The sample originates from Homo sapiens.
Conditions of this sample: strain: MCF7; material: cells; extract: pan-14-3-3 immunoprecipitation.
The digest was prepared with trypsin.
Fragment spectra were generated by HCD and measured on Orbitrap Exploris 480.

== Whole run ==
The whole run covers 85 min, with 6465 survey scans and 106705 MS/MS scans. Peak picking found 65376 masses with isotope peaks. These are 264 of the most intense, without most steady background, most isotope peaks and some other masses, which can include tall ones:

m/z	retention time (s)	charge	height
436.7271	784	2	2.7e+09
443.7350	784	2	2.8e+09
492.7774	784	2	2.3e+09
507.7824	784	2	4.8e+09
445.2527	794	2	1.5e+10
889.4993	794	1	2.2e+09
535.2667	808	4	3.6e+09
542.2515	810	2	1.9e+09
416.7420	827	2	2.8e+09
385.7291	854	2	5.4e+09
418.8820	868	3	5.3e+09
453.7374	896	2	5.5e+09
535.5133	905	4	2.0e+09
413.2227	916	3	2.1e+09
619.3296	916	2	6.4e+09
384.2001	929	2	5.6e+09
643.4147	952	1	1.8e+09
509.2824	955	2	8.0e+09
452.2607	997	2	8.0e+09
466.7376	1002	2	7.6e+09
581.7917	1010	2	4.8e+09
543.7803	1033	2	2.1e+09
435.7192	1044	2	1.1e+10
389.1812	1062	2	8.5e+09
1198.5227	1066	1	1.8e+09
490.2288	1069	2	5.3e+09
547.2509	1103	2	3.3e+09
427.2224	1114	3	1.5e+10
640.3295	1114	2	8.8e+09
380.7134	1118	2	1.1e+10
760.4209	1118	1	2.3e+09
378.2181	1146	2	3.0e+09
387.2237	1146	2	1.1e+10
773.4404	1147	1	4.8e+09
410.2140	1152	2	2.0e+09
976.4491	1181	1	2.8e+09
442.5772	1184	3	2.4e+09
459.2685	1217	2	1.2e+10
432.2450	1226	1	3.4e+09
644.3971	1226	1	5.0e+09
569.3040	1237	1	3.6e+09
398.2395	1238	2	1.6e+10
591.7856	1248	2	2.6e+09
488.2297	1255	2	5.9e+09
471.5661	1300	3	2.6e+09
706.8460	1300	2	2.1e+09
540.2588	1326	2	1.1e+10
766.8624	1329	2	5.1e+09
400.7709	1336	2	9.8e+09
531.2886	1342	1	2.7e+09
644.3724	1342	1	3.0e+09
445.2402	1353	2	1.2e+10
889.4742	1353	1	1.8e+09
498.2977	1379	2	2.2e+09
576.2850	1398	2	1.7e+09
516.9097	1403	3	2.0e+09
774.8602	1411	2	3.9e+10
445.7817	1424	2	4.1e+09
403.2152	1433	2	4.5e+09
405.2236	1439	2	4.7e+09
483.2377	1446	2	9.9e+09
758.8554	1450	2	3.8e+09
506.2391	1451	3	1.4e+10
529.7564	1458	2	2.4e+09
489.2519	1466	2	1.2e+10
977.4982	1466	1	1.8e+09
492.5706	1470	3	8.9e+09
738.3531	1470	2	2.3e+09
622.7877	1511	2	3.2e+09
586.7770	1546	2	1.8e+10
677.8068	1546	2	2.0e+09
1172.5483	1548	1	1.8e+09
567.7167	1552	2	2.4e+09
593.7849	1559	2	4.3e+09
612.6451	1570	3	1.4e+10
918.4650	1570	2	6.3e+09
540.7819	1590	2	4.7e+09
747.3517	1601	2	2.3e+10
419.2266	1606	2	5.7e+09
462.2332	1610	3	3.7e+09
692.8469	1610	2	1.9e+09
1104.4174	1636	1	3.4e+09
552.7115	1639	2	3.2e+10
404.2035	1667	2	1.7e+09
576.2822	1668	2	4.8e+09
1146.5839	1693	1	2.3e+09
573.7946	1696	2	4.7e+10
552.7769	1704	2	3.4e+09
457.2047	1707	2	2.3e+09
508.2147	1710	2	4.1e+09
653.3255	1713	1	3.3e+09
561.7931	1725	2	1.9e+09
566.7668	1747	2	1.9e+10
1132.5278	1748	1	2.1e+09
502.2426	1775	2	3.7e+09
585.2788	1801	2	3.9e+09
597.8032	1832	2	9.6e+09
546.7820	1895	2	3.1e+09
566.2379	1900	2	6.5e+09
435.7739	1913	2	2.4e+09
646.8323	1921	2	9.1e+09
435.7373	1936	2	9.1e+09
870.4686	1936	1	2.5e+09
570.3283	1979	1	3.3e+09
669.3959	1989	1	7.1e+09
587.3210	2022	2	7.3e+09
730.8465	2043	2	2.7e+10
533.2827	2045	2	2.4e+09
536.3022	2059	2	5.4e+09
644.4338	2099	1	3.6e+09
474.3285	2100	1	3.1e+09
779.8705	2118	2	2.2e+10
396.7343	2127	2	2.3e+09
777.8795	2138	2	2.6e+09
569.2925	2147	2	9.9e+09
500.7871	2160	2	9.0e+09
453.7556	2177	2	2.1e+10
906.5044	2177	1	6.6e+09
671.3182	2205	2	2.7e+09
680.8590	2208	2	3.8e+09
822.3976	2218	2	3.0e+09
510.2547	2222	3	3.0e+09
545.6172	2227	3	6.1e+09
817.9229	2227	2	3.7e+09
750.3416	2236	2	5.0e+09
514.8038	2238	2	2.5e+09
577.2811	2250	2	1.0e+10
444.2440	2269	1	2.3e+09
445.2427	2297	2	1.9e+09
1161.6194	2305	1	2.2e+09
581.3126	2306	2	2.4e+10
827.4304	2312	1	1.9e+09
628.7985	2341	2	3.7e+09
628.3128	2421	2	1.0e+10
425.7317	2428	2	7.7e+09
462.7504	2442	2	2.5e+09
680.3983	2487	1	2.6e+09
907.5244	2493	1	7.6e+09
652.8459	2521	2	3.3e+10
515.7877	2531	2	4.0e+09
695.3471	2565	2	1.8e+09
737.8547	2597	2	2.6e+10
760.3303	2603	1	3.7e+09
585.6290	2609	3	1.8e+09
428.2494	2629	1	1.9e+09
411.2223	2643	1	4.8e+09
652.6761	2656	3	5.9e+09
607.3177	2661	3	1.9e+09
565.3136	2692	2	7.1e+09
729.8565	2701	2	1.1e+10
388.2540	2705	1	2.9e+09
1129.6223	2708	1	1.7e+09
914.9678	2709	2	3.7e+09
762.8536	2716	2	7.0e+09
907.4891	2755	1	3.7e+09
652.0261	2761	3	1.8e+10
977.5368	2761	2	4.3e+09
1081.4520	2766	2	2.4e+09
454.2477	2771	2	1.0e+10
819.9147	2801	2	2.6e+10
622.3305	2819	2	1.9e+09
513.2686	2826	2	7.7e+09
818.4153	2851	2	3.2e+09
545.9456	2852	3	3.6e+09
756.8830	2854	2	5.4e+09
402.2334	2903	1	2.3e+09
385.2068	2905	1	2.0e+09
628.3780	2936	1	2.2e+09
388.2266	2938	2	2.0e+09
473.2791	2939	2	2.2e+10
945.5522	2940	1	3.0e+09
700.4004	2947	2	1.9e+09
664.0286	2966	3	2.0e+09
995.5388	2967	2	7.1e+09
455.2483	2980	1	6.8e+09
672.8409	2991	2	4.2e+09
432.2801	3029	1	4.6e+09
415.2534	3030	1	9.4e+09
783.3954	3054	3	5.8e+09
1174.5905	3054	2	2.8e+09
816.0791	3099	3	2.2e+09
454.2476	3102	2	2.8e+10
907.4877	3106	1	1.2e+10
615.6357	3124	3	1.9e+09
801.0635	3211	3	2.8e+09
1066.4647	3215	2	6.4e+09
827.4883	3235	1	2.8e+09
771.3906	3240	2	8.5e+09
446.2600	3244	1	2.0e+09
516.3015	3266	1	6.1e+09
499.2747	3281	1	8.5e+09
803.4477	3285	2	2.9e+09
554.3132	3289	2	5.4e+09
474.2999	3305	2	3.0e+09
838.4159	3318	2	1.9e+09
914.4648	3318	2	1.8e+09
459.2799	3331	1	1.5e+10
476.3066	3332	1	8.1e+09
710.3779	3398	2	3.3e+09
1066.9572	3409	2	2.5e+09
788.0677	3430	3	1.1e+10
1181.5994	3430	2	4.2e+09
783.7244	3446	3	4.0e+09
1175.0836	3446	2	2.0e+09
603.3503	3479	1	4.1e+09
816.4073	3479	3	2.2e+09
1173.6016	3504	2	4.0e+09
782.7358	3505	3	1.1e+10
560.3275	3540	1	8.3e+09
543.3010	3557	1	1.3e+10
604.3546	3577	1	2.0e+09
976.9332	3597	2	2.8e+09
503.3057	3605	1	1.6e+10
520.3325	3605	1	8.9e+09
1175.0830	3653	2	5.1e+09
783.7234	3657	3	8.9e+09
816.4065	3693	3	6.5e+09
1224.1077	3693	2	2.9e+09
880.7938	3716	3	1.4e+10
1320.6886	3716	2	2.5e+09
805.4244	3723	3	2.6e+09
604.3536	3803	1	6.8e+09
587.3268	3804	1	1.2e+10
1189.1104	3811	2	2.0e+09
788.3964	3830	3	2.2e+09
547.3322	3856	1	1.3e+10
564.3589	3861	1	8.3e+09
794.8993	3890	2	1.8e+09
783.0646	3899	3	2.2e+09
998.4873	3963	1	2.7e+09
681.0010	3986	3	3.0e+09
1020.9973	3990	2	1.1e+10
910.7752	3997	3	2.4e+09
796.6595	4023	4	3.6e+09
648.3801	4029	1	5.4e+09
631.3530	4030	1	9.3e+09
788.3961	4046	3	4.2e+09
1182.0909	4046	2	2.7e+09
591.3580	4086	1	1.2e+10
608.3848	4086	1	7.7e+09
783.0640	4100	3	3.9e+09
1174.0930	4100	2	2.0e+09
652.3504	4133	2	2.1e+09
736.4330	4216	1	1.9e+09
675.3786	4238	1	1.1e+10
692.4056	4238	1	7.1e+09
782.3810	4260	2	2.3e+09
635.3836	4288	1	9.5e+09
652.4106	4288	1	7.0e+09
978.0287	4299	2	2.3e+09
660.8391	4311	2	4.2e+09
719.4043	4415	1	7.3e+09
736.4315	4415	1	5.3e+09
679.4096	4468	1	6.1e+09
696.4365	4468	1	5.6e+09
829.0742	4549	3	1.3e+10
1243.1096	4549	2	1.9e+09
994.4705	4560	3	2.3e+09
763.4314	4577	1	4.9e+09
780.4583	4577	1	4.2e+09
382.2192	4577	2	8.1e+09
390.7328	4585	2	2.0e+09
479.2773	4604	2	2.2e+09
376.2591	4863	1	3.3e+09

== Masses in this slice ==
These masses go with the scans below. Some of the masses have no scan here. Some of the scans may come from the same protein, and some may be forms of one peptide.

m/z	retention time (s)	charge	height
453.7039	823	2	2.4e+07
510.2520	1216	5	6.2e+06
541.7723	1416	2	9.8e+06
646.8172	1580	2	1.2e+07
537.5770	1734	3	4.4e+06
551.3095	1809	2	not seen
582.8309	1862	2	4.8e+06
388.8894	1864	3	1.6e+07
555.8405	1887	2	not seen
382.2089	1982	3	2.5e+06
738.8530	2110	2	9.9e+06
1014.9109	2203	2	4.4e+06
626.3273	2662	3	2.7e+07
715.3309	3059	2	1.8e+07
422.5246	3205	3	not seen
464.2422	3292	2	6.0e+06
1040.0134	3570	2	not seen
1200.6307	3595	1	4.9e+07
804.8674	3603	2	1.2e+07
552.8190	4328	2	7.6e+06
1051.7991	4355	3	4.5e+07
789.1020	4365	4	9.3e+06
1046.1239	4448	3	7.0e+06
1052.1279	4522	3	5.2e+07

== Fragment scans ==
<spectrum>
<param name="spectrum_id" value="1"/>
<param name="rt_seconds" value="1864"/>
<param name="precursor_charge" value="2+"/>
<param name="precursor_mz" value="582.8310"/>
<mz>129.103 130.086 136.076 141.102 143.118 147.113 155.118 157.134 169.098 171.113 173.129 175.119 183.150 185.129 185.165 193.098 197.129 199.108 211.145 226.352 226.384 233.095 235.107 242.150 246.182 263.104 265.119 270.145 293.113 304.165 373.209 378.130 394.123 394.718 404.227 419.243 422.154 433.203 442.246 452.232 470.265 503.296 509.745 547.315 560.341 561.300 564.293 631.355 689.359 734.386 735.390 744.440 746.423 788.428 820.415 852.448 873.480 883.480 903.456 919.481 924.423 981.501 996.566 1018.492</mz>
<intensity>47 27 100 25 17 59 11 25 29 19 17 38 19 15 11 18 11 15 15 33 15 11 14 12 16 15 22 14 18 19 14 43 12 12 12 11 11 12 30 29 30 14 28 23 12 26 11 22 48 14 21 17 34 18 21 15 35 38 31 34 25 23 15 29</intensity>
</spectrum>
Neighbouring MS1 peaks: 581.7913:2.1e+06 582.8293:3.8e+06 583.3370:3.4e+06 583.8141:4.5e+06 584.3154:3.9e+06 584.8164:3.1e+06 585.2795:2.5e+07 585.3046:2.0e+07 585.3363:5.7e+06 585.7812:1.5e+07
Matches:
#1 APIHWTNVVK [99%]
Peak identities:
- y1, 147.11
- y2, 246.18
- y5, 560.34
- y6, 746.42
- y7, 883.48
- y7^2, 442.25
- y8, 996.57
- y9^2, 547.32
- b2, 169.10
- b4, 419.24
- b7, 820.42
- b8, 919.48
- y1-H2O, 129.10
- y1-NH3, 130.09
- a2, 141.10

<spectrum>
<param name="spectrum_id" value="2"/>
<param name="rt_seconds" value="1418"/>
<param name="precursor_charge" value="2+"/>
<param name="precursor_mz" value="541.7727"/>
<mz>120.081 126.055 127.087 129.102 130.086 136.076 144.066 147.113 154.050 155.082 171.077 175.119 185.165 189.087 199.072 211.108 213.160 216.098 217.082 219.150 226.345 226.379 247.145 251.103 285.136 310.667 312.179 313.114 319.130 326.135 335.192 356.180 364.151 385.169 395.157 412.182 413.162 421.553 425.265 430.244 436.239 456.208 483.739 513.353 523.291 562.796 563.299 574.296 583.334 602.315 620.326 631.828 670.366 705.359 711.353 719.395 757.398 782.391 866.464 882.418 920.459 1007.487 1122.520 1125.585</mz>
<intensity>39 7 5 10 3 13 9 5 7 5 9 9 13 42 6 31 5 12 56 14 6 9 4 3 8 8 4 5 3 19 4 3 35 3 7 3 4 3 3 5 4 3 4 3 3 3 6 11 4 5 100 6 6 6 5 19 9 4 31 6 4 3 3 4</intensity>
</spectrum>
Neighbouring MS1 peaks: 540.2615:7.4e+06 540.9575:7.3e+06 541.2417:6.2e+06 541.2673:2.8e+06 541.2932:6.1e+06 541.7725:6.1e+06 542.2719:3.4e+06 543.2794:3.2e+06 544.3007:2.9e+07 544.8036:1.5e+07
Matches:
#1 SEFVPSTSTK [99%]
Peak identities:
- y1, 147.11
- y3, 335.19
- y4, 436.24
- y6, 620.33
- y6^2, 310.67
- y7, 719.40
- y8, 866.46
- b2, 217.08
- b3, 364.15
- y1-H2O, 129.10
- y1-NH3, 130.09
- y6-H2O, 602.32
- b2-H2O, 199.07
- a2, 189.09
- int(FV-CO), 219.15
- int(FV), 247.15
- imm F, 120.08
Likely also present: LVFHTQLAHGSPTGR (3+), giving y1 175.12, b2 213.16, y4 430.24, y6 574.30, y7 711.35, y8 782.39

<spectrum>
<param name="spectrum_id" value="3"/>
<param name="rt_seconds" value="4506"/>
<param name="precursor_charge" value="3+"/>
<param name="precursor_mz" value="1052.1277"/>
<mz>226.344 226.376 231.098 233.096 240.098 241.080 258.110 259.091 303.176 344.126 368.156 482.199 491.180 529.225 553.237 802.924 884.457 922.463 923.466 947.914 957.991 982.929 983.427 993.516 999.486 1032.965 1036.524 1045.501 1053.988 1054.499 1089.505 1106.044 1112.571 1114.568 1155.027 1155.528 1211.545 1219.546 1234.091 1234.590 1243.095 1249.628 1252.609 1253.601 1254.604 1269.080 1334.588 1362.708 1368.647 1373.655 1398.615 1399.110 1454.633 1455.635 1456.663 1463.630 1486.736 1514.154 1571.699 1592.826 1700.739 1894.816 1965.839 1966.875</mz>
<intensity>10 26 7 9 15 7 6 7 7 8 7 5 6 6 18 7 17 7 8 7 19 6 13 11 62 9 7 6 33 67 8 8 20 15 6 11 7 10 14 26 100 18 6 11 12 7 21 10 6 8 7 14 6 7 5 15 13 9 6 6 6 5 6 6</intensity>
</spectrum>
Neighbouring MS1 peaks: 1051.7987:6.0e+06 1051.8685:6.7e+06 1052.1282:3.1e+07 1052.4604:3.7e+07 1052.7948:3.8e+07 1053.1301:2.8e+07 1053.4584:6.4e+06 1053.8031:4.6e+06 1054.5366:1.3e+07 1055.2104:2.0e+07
Matches:
#1 MTEEEVEMLVAGHEDSN[+0.9840]GC[+57.0215]INYEELVR [45%]
Peak identities:
- y7, 922.46
- y10, 1252.61
- y12, 1454.63
- b2, 233.10
- b4, 491.18
- b13, 1456.66
- b15, 1700.74
- y10-H2O, 1234.59
- b3-H2O, 344.13
- y7 13C, 923.47
- y12 13C, 1455.64

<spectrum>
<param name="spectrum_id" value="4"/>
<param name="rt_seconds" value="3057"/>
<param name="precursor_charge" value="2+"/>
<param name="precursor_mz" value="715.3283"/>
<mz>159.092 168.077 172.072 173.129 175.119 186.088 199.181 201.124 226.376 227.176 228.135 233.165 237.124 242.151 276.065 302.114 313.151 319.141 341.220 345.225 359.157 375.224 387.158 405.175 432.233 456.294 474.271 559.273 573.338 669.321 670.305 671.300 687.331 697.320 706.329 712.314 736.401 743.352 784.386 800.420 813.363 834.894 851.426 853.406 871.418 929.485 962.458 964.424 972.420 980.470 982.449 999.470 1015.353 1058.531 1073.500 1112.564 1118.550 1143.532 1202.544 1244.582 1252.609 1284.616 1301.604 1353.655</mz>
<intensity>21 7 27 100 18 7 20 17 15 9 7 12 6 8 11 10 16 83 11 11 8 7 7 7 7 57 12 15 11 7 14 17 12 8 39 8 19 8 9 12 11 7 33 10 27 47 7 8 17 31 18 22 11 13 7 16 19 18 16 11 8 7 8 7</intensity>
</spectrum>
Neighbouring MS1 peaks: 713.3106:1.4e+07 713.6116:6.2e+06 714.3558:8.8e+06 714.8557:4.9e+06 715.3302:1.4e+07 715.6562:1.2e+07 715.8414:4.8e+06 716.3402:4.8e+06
Matches:
#1 QGTYEDYVEGLR [90%]
Peak identities:
- y1, 175.12
- y3, 345.23
- y4, 474.27
- y5, 573.34
- y6, 736.40
- y7, 851.43
- y8, 980.47
- y9, 1143.53
- y10, 1244.58
- y11, 1301.60
- b2, 186.09
- y8-H2O, 962.46
- b2-H2O, 168.08
- precursor-H2O^2, 706.33

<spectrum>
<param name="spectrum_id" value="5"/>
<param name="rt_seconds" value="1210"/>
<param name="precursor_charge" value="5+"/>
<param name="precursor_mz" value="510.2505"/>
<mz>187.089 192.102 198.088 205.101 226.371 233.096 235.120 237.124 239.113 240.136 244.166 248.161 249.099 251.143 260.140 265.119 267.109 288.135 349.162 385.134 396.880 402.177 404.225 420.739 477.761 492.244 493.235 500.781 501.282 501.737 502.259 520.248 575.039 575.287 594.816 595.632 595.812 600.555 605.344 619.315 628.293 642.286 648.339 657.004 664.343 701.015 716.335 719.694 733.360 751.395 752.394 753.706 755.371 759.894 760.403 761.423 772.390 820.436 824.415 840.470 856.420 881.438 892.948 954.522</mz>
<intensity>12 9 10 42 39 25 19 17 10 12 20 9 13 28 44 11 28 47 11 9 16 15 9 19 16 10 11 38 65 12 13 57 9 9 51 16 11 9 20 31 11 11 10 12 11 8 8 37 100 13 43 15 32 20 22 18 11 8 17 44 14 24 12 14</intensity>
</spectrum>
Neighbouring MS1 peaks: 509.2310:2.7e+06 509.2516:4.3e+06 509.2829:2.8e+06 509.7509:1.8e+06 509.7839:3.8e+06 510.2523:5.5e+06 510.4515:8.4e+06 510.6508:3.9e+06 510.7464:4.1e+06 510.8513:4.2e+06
Matches:
#1 MTGTGMLAHEGSSVPHNPNKPSAAR [99%]
Peak identities:
- y4, 404.23
- y5, 501.28
- y5^2, 251.14
- y8, 840.47
- y8^2, 420.74
- y9, 954.52
- y9^2, 477.76
- y11^2, 594.82
- y11^3, 396.88
- y15^2, 759.89
- y16^2, 824.42
- y17^2, 892.95
- y17^3, 595.63
- y18^3, 619.32
- y19^3, 657.00
- y21^3, 719.69
- y23^3, 772.39
- b2, 233.10
- a2, 205.10
- int(PHN), 349.16

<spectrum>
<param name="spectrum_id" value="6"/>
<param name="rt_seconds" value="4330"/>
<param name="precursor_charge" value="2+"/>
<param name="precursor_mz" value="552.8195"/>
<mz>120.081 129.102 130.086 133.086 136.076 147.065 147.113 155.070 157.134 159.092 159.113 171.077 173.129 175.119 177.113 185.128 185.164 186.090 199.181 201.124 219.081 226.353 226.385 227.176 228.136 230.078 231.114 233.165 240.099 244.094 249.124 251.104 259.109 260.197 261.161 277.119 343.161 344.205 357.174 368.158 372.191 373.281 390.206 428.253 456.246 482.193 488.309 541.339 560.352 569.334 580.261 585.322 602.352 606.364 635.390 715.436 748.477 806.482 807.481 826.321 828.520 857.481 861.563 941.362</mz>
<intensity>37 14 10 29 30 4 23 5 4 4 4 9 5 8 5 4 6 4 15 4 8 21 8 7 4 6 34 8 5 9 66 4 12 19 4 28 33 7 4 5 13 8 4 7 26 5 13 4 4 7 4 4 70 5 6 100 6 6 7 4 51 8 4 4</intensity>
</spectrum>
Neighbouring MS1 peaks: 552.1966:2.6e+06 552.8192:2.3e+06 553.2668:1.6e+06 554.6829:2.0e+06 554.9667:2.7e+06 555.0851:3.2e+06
Matches:
#1 EFIINDILK [99%]
Peak identities:
- y1, 147.11
- y2, 260.20
- y3, 373.28
- y4, 488.31
- y5, 602.35
- y6, 715.44
- y7, 828.52
- b2, 277.12
- b3, 390.21
- y1-H2O, 129.10
- y1-NH3, 130.09
- y5-NH3, 585.32
- b2-H2O, 259.11
- b3-H2O, 372.19
- a2, 249.12
- int(II-CO), 199.18
- int(II), 227.18
- int(IN), 228.14
- int(ND), 230.08
- int(FI-CO), 233.17
- int(FI), 261.16
- int(IND), 343.16
- int(IIND), 456.25
- imm F, 120.08

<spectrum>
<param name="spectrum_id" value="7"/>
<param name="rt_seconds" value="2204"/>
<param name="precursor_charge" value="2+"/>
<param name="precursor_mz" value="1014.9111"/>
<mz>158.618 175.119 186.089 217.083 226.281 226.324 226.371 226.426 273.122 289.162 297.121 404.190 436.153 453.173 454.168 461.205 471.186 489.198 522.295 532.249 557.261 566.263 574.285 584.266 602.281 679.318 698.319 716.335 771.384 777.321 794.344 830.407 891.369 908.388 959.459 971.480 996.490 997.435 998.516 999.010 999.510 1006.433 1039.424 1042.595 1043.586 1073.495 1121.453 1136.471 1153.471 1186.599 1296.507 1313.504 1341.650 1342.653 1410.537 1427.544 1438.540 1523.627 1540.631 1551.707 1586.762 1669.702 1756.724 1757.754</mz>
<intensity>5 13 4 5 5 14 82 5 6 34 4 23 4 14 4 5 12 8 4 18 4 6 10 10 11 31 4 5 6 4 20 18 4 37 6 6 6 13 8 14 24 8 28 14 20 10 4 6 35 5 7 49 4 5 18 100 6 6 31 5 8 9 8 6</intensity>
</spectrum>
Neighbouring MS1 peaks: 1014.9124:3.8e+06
Matches:
#1 GAGSSEINC[+57.0215]NMNDFQDNR [99%]
Peak identities:
- y1, 175.12
- y2, 289.16
- y3, 404.19
- y4, 532.25
- y5, 679.32
- y6, 794.34
- y7, 908.39
- y8, 1039.42
- y9, 1153.47
- y10, 1313.50
- y11, 1427.54
- y12, 1540.63
- y14, 1756.72
- b3, 186.09
- b4, 273.12
- b6, 489.20
- b7, 602.28
- b11, 1121.45
- y6-NH3, 777.32
- y7-NH3, 891.37
- y11-NH3, 1410.54
- b6-H2O, 471.19
- b7-H2O, 584.27
- b8-H2O, 698.32
- a7, 574.29
- int(SE), 217.08

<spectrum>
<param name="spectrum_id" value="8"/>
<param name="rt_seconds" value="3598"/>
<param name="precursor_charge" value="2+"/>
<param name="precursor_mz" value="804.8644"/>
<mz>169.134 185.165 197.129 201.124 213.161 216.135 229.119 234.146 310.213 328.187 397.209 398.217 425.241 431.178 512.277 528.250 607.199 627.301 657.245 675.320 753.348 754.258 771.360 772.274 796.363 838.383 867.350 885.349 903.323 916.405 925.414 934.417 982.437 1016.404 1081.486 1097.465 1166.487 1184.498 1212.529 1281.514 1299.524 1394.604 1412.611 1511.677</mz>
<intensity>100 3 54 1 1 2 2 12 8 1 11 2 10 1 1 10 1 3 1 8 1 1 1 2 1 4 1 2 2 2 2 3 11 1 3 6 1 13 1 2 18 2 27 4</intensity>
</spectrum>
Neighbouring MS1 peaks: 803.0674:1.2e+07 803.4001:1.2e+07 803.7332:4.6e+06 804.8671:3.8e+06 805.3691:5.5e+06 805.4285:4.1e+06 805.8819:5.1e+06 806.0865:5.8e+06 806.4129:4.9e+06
Matches:
#1 PVLDSDGSYFMYSK [99%]
Peak identities:
- y2, 234.15
- y3, 397.21
- y4, 528.25
- y5, 675.32
- y6, 838.38
- y7, 925.41
- y8, 982.44
- y9, 1097.47
- y10, 1184.50
- y11, 1299.52
- y12, 1412.61
- y13, 1511.68
- b2, 197.13
- b3, 310.21
- b4, 425.24
- b5, 512.28
- b6, 627.30
- b8, 771.36
- b9, 934.42
- b10, 1081.49
- b11, 1212.53
- y2-H2O, 216.14
- y10-H2O, 1166.49
- y11-H2O, 1281.51
- y12-H2O, 1394.60
- b8-H2O, 753.35
- b9-H2O, 916.41
- a2, 169.13
- precursor-NH3^2, 796.36
- int(VL-CO), 185.17
- int(LD-CO), 201.12
- int(VL), 213.16
- int(LD), 229.12
- int(VLD), 328.19
- int(LDSD), 431.18

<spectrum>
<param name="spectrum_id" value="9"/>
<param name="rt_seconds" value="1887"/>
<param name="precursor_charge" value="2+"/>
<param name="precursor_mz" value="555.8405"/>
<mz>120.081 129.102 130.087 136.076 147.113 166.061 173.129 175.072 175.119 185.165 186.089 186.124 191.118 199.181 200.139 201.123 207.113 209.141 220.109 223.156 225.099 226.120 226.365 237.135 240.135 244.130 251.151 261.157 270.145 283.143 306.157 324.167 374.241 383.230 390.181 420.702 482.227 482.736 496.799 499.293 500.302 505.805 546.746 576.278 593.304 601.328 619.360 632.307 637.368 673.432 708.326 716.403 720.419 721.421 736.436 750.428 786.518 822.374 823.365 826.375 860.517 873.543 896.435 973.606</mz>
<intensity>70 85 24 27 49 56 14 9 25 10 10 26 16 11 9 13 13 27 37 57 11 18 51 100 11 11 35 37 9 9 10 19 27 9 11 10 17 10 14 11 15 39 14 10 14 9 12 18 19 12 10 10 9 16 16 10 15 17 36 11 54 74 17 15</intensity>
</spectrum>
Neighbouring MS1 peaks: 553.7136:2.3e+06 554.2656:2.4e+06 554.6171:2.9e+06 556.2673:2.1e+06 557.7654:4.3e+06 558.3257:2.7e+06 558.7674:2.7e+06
Matches:
#1 VHSLSLVLNK with an M+1 precursor [99%]
Peak identities:
- y1, 147.11
- y2, 261.16
- y3, 374.24
- y6, 673.43
- y7, 786.52
- y8, 873.54
- y9^2, 505.81
- b2, 237.14
- b3, 324.17
- b6, 637.37
- b7, 736.44
- y1-H2O, 129.10
- y1-NH3, 130.09
- y2-NH3, 244.13
- y9-H2O^2, 496.80
- b3-H2O, 306.16
- b6-H2O, 619.36
- a2, 209.14

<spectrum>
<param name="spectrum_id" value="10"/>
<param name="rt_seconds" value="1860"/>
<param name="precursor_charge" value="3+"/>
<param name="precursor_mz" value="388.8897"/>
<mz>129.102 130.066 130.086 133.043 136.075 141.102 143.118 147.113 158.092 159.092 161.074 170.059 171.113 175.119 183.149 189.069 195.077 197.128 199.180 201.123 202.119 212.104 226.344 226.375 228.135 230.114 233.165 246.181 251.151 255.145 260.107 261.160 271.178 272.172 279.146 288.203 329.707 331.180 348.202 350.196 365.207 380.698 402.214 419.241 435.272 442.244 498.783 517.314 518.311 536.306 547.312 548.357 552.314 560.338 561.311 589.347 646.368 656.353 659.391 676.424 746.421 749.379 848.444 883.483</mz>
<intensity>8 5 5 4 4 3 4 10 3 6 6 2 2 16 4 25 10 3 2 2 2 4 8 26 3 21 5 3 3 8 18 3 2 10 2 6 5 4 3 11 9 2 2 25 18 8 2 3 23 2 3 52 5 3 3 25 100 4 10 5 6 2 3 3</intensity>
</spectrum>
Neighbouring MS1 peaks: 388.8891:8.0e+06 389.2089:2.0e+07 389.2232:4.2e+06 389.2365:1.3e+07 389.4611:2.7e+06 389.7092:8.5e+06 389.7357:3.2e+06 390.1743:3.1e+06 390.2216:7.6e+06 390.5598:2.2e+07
The same neutral mass as scan 1, in a different charge state and at about the same time. The peaks in common include scan 1's b4, y1, y2, y5, y6, y7, y7^2 and y9^2.
Matches:
#1 APIHWTNVVK [90%]
Peak identities:
- y1, 147.11
- y2, 246.18
- y5, 560.34
- y6, 746.42
- y7, 883.48
- y7^2, 442.24
- y8^2, 498.78
- y9^2, 547.31
- y9^3, 365.21
- b4, 419.24
- y1-H2O, 129.10
- y1-NH3, 130.09
- a2, 141.10
- imm W, 159.09
Likely also present: MGAVFPR (2+), giving y1 175.12, b2 189.07, b3 260.11, y2 272.17, y4 518.31, y5 589.35, y6 646.37

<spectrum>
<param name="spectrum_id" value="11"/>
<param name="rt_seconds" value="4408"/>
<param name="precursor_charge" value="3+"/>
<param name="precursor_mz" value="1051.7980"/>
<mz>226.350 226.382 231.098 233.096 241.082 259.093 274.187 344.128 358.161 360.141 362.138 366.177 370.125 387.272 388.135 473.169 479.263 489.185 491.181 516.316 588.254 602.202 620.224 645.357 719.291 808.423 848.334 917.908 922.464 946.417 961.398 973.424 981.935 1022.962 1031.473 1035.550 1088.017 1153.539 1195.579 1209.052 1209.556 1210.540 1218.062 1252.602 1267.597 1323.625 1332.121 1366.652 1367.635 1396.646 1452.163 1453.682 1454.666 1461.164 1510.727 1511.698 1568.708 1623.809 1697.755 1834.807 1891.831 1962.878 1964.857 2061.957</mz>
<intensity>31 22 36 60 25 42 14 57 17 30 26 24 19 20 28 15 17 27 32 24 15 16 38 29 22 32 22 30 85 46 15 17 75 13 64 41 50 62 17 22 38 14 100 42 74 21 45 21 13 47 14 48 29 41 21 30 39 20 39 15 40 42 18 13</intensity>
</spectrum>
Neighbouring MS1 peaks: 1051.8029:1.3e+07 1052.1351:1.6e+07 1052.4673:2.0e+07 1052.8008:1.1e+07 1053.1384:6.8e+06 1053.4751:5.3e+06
Matches:
#1 MTEEEVEMLVAGHEDSNGC[+57.0215]INYEELVR [99%]
Peak identities:
- y2, 274.19
- y3, 387.27
- y4, 516.32
- y5, 645.36
- y6, 808.42
- y7, 922.46
- y8, 1035.55
- y9, 1195.58
- y10, 1252.60
- y11, 1366.65
- y12, 1453.68
- y13, 1568.71
- y14, 1697.76
- y15, 1834.81
- y15^2, 917.91
- y16, 1891.83
- y16^2, 946.42
- y17, 1962.88
- y17^2, 981.94
- y18, 2061.96
- y18^2, 1031.47
- y19^2, 1088.02
- y20^2, 1153.54
- y21^2, 1218.06
- y22^2, 1267.60
- y23^2, 1332.12
- y24^2, 1396.65
- y25^2, 1461.16
- y26^2, 1511.70
- b2, 233.10
- b3, 362.14
- b4, 491.18
- b5, 620.22
- b6, 719.29
- b7, 848.33
- y17-NH3^2, 973.42
- y18-NH3^2, 1022.96
- y21-H2O^2, 1209.05
- y21-NH3^2, 1209.56
- y25-H2O^2, 1452.16
- b3-H2O, 344.13
- b4-H2O, 473.17
- int(TE), 231.10
- int(EE-H2O), 241.08
- int(EE), 259.09
- int(EEV), 358.16
- int(TEE), 360.14
- int(EEE-H2O), 370.13
- int(EEE), 388.14
- int(TEEE), 489.19

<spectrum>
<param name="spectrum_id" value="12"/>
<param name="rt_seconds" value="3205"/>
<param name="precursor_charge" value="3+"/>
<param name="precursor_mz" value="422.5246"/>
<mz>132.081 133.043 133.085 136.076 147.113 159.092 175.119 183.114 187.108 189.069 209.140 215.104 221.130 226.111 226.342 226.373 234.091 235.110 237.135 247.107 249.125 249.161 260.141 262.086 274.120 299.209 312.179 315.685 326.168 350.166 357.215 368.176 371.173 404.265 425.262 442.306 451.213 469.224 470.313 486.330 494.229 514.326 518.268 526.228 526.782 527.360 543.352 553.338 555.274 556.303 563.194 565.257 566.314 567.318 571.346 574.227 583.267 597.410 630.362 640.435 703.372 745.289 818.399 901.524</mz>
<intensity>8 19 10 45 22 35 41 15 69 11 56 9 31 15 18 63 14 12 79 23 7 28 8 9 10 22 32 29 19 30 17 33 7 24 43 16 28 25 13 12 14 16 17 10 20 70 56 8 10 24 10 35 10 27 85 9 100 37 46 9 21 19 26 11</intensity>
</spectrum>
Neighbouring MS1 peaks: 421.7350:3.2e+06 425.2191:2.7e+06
Matches:
#1 C[+57.0215]TWDFMLHR [99%]
Peak identities:
- y1, 175.12
- y2, 312.18
- y3, 425.26
- y4, 556.30
- y5, 703.37
- y6, 818.40
- b2, 262.09
- b4, 563.19
- y7-NH3^2, 494.23
- a1, 133.04
- a2, 234.09
- imm W, 159.09

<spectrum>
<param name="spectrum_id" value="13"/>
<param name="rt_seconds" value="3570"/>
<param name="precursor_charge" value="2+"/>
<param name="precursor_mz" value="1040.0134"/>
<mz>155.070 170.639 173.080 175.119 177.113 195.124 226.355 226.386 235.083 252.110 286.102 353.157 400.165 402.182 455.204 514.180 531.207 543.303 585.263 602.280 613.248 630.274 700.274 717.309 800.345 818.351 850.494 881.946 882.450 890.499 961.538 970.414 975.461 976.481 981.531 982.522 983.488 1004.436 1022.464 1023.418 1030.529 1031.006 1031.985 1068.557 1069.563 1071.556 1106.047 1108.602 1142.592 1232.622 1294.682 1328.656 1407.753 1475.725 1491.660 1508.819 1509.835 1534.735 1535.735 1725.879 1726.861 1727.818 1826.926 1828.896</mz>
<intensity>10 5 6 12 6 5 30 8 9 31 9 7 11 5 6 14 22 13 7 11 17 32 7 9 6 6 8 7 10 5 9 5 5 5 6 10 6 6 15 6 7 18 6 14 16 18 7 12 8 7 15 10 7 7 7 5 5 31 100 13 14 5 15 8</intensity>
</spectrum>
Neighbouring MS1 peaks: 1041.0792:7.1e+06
Matches:
#1 NHTGC[+57.0215]TLWFATLTTTPTR with an M+1 precursor [99%]
Peak identities:
- y1, 175.12
- y8, 890.50
- y9, 961.54
- y10, 1108.60
- y11, 1294.68
- y12, 1407.75
- y13, 1508.82
- y15, 1725.88
- y16, 1826.93
- b2, 252.11
- b3, 353.16
- b8, 970.41
- b2-NH3, 235.08
- precursor-NH3^2, 1031.01
- y13 13C, 1509.84

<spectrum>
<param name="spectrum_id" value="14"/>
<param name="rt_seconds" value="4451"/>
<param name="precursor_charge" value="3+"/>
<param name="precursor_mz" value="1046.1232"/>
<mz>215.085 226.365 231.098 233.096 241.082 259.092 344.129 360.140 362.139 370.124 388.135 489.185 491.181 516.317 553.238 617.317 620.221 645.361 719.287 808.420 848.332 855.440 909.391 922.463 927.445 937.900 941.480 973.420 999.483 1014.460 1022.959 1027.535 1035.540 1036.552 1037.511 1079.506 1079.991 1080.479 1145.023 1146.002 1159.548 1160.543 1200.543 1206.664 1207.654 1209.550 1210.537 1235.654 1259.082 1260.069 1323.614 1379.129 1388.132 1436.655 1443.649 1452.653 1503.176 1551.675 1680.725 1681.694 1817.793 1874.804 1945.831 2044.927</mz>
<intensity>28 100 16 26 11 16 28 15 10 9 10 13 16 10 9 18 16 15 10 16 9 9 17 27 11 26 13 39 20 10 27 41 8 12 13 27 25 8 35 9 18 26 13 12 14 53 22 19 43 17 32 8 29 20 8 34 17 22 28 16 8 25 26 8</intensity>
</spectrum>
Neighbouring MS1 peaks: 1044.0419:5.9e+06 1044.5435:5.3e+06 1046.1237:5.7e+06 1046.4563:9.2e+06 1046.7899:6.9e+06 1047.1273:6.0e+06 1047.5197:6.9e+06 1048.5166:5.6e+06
Relative to scan 11, the neutral mass is about 17.02 Da lighter. Recurring here: scan 11's b5, b6, b7, y4, y5, y6, y7 and y8. Moved by the same mass, divided by the ion's charge: that scan's y12 to 1436.66, y13 to 1551.68, y14 to 1680.73, y15 to 1817.79, y15^2 to 909.39.
Matches:
#1 MTEEEVEMLVAGHEDSN[-17.0265]GC[+57.0215]INYEELVR [70%]
Peak identities:
- y4, 516.32
- y5, 645.36
- y6, 808.42
- y7, 922.46
- y8, 1035.54
- y12, 1436.66
- y13, 1551.68
- y14, 1680.73
- y15, 1817.79
- y15^2, 909.39
- y16, 1874.80
- y16^2, 937.90
- y17, 1945.83
- y17^2, 973.42
- y18, 2044.93
- y18^2, 1022.96
- y19^2, 1079.51
- y20^2, 1145.02
- y21^2, 1209.55
- y22^2, 1259.08
- y23^2, 1323.61
- y24^2, 1388.13
- y25^2, 1452.65
- y26^2, 1503.18
- b2, 233.10
- b3, 362.14
- b4, 491.18
- b5, 620.22
- b6, 719.29
- b7, 848.33
- y18-NH3^2, 1014.46
- y21-H2O^2, 1200.54
- y24-H2O^2, 1379.13
- y25-H2O^2, 1443.65
- b2-H2O, 215.09
- b3-H2O, 344.13
- int(TE), 231.10
- int(EE-H2O), 241.08
- int(EE), 259.09
- int(TEE), 360.14
- int(EEE-H2O), 370.12
- int(EEE), 388.14
- int(TEEE), 489.19

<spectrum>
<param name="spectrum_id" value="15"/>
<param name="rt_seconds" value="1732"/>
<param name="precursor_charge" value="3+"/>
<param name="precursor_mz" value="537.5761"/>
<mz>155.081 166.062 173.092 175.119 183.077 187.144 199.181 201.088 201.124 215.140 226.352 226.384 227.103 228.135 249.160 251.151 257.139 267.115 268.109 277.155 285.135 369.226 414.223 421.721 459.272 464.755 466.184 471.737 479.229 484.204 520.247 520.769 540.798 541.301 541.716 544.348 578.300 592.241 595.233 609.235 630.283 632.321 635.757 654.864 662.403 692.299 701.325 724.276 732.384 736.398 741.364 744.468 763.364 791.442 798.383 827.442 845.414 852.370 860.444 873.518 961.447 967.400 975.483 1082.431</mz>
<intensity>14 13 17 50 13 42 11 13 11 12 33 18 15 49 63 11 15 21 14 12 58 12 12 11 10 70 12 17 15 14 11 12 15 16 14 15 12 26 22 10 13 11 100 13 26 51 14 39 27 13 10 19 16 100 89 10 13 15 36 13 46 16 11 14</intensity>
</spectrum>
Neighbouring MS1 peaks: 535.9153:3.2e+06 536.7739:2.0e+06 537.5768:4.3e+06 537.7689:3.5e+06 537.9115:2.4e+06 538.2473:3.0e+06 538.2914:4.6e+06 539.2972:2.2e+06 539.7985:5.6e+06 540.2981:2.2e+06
Matches:
#1 GGLLSTDDKEEMC[+57.0215]R [99%]
Peak identities:
- y1, 175.12
- y4, 595.23
- y5, 724.28
- y6, 852.37
- y7, 967.40
- y7^2, 484.20
- y8, 1082.43
- y8^2, 541.72
- y9^2, 592.24
- y10^2, 635.76
- y11^2, 692.30
- b3, 228.14
- b12-NH3^2, 630.28

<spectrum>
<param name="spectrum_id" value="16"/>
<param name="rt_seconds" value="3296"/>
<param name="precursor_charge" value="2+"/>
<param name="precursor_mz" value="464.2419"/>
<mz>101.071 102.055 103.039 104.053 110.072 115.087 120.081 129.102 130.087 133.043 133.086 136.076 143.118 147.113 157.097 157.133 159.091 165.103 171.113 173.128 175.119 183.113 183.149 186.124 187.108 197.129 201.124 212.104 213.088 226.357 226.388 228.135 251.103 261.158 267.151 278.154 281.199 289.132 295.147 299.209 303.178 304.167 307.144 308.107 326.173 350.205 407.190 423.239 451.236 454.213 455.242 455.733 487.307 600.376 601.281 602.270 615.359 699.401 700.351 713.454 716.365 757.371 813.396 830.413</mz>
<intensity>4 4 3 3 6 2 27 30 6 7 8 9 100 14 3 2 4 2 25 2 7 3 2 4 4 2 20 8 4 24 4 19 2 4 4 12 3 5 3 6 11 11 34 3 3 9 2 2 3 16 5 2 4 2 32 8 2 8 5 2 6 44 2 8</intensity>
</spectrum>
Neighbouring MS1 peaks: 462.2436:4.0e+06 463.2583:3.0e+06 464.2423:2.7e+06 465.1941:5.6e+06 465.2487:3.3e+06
Matches:
#1 GLGVFFC[+57.0215]K [99%]
Peak identities:
- y1, 147.11
- y2, 307.14
- y3, 454.21
- y4, 601.28
- y5, 700.35
- y6, 757.37
- b2, 171.11
- b3, 228.14
- y1-H2O, 129.10
- y1-NH3, 130.09
- y2-H2O, 289.13
- a2, 143.12
- precursor-H2O^2, 455.24
- precursor-NH3^2, 455.73
- int(GV), 157.10
- int(FF-CO), 267.15
- int(FF), 295.15
- int(GVF), 304.17
- int(FC[+57.0215]), 308.11
- int(GVFF), 451.24
- imm F, 120.08
- imm C(cam), 133.04

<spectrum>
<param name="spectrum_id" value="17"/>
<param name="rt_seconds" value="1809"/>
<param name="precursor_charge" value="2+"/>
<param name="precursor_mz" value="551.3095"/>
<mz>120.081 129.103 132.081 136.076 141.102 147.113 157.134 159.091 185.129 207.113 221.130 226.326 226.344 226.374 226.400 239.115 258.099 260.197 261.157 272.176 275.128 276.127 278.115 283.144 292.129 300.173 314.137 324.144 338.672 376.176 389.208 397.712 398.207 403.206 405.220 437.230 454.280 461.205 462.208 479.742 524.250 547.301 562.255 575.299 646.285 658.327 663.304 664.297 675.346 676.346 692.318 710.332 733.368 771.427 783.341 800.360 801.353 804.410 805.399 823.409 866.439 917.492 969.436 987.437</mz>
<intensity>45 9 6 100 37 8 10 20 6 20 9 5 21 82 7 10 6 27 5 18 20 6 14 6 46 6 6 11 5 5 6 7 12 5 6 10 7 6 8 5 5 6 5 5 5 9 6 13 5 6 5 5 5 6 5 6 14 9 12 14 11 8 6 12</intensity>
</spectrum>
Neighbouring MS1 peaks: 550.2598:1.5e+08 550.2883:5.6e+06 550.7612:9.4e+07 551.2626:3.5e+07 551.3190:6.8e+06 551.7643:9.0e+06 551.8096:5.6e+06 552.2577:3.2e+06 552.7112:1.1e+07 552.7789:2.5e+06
Matches:
#1 ALLAC[+57.0215]QGQLK [90%]
Peak identities:
- y1, 147.11
- y2, 260.20
- y6, 733.37
- y7, 804.41
- y8, 917.49
- b2, 185.13
- y1-H2O, 129.10
- a2, 157.13

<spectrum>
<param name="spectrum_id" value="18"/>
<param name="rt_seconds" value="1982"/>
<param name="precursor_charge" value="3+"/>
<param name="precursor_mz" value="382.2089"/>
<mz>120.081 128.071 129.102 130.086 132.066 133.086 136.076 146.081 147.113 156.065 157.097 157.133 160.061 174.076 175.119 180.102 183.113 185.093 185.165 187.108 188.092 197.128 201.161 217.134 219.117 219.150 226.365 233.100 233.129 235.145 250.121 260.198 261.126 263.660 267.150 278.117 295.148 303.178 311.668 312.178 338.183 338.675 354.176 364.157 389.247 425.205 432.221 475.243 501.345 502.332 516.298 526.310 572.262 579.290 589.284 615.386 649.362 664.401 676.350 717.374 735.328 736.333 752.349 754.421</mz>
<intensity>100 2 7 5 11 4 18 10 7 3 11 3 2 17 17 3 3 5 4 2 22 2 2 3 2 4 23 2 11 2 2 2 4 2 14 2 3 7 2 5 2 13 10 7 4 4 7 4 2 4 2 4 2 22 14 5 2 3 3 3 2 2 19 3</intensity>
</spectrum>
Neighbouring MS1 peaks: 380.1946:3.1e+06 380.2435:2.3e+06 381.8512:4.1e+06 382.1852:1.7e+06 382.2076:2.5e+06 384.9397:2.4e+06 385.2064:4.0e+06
Matches:
#1 LNYDIHTLR [90%]
Peak identities:
- y1, 175.12
- y3, 389.25
- y4, 526.31
- y4^2, 263.66
- y6, 754.42
- imm Y, 136.08

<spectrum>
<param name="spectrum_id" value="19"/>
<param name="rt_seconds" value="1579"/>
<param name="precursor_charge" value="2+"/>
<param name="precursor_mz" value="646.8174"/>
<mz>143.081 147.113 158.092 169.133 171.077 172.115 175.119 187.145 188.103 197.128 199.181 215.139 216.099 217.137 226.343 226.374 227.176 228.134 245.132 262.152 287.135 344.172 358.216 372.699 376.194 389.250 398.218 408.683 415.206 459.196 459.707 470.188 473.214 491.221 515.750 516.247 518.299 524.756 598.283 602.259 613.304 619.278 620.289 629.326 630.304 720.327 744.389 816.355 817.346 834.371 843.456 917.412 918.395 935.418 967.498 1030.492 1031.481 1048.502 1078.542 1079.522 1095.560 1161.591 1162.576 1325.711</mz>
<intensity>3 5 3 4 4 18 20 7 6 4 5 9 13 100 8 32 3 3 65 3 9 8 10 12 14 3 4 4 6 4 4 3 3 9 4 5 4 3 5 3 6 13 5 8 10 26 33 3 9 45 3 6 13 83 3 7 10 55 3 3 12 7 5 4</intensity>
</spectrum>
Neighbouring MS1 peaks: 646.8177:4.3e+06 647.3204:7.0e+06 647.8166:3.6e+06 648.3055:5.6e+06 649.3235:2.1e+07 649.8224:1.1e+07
Matches:
#1 MLLTNTQDNSR [99%]
Peak identities:
- y1, 175.12
- y2, 262.15
- y3, 376.19
- y4, 491.22
- y5, 619.28
- y6, 720.33
- y7, 834.37
- y8, 935.42
- y9, 1048.50
- y9^2, 524.76
- y10, 1161.59
- b2, 245.13
- b3, 358.22
- b9, 1031.48
- y1-NH3, 158.09
- y4-H2O, 473.21
- y5-NH3, 602.26
- y7-H2O, 816.36
- y7-NH3, 817.35
- y7-H2O^2, 408.68
- y8-H2O, 917.41
- y8-NH3, 918.40
- y9-H2O, 1030.49
- y9-H2O^2, 515.75
- y9-NH3^2, 516.25
- a2, 217.14
- int(LT-CO), 187.15
- int(TN-CO), 188.10
- int(LT-H2O), 197.13
- int(LL-CO), 199.18
- int(LT), 215.14
- int(TN), 216.10
- int(LL), 227.18

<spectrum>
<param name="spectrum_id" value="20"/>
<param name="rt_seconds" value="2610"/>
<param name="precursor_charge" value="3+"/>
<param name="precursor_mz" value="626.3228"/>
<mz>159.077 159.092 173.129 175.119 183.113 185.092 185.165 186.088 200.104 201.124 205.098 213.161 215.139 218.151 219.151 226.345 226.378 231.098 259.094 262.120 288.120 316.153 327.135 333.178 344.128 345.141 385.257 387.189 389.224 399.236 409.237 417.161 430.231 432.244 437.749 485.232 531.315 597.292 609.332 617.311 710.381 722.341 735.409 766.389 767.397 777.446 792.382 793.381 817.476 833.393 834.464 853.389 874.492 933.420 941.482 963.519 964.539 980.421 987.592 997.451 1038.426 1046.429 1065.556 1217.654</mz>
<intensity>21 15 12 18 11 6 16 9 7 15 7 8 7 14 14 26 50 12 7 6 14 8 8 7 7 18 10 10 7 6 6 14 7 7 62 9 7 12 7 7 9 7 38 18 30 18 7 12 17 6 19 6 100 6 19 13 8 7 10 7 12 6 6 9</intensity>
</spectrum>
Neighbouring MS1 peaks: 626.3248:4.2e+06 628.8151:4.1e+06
Matches: no confident match

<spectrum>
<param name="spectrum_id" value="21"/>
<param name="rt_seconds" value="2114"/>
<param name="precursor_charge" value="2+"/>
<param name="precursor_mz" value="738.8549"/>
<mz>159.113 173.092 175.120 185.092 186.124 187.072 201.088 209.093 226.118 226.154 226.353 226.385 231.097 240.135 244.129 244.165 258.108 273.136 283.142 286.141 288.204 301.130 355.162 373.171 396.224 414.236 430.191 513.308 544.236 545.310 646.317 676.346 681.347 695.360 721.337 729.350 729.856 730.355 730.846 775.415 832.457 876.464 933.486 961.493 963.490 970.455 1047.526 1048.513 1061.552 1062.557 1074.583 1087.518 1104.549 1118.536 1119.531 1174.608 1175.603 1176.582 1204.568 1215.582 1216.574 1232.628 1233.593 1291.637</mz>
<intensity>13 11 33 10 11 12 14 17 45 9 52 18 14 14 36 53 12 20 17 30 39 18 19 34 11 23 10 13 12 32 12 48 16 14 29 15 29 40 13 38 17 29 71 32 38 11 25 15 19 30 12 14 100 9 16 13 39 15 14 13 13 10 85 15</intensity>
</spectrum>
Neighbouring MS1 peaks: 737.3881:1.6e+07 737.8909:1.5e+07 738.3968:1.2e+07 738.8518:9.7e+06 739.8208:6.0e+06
Matches:
#1 DKEGNGTVMGAEIR [90%]
Peak identities:
- y1, 175.12
- y2, 288.20
- y5, 545.31
- y6, 676.35
- y7, 775.42
- y8, 876.46
- y9, 933.49
- y10, 1047.53
- y11, 1104.55
- y12, 1233.59
- y13^2, 681.35
- b2, 244.13
- b3, 373.17
- b4, 430.19
- b5, 544.24
- y11-NH3, 1087.52
- y12-H2O, 1215.58
- y12-NH3, 1216.57
- b2-H2O, 226.12
- b3-H2O, 355.16
- precursor-H2O^2, 729.86
- precursor-NH3^2, 730.36
- int(AE-CO), 173.09
- int(EG), 187.07
- int(AE), 201.09
- int(GAE), 258.11

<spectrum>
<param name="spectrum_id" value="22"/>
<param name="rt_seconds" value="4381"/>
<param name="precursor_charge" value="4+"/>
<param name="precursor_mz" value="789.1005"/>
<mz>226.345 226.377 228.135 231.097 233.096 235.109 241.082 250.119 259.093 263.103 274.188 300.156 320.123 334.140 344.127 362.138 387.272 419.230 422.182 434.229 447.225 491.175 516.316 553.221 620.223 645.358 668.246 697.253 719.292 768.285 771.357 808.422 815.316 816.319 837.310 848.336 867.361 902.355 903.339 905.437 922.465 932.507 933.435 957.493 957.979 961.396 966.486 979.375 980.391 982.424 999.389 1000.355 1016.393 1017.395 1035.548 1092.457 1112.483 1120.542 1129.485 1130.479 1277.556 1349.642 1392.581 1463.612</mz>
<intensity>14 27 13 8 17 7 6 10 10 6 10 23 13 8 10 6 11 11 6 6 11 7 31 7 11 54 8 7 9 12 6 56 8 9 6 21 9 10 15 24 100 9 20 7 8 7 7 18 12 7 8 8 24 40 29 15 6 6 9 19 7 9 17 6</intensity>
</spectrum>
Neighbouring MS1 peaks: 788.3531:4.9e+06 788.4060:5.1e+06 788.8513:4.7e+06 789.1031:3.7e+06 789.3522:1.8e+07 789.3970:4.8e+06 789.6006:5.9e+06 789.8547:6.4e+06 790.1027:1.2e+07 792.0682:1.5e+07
Same neutral mass as scan 11, at another charge and at about the same time. Recurring here: scan 11's b7, y2, y3, y4, y5, y6, y7 and y8.
Matches:
#1 MTEEEVEMLVAGHEDSNGC[+57.0215]INYEELVR [99%]
Peak identities:
- y2, 274.19
- y3, 387.27
- y4, 516.32
- y5, 645.36
- y6, 808.42
- y7, 922.47
- y8, 1035.55
- b2, 233.10
- b3, 362.14
- b5, 620.22
- b6, 719.29
- b7, 848.34
- b8, 979.38
- b9, 1092.46
- y7-NH3, 905.44
- b3-H2O, 344.13
- a3, 334.14
- int(IN), 228.14
- int(TE), 231.10
- int(EE-H2O), 241.08
- int(EE), 259.09
Likely also present: IADFLNSFDMSC[+57.0215]R (2+), giving b3 300.16, y3 422.18, b4 447.23, y4 553.22, y5 668.25, y6 815.32, y7 902.36, y8 1016.39, y9 1129.49

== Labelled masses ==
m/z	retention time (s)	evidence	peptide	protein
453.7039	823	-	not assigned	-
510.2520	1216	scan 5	MTGTGMLAHEGSSVPHNPNKPSAAR	VPS13D
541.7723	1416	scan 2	SEFVPSTSTK	VPS13D
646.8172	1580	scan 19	MLLTNTQDNSR	VPS13D
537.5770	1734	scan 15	GGLLSTDDKEEMC[+57.0215]R	VPS13D
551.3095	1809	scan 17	ALLAC[+57.0215]QGQLK	VPS13D
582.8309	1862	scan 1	APIHWTNVVK	VPS13D
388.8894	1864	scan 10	APIHWTNVVK	VPS13D
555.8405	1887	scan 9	VHSLSLVLNK with an M+1 precursor	VPS13D
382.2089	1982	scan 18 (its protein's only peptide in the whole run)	LNYDIHTLR	MREG (rests on one peptide)
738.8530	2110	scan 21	DKEGNGTVMGAEIR	MYL6 (or a close relative)
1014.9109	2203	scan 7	GAGSSEINC[+57.0215]NMNDFQDNR	VPS13D
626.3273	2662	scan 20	not assigned	-
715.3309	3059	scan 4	QGTYEDYVEGLR	MYL6
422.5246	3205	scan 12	C[+57.0215]TWDFMLHR	VPS13D
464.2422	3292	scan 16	GLGVFFC[+57.0215]K	VPS13D
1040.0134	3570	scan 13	NHTGC[+57.0215]TLWFATLTTTPTR with an M+1 precursor	VPS13D
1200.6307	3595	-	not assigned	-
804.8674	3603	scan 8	PVLDSDGSYFMYSK	-
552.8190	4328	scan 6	EFIINDILK	VPS13D
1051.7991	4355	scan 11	MTEEEVEMLVAGHEDSNGC[+57.0215]INYEELVR	a variant or close relative of MYL6
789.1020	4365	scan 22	MTEEEVEMLVAGHEDSNGC[+57.0215]INYEELVR	a variant or close relative of MYL6
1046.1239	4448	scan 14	MTEEEVEMLVAGHEDSN[-17.0265]GC[+57.0215]INYEELVR (uncertain)	a variant or close relative of MYL6, if the peptide is right
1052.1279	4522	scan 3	MTEEEVEMLVAGHEDSN[+0.9840]GC[+57.0215]INYEELVR (only a guess)	a variant or close relative of MYL6, if the peptide is right

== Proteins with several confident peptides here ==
- Scans 1, 2, 5, 6, 7, 9, 10, 12, 13, 15, 16, 17 and 19: 12 peptides of Intermembrane lipid transfer protein VPS13D (VPS13D, Q5THJ4). These scans cover residues 337-345, 362-375, 739-749, 1879-1888, 2120-2129, 2658-2667, 2894-2911, 3104-3121, 3568-3585, 3650-3674 and 4043-4051 of its 4388 residues.
- Scans 4, 11, 21 and 22: 3 peptides of Myosin light polypeptide 6 (MYL6, P60660) or of its close relatives. Scans 3 and 14 may belong here too.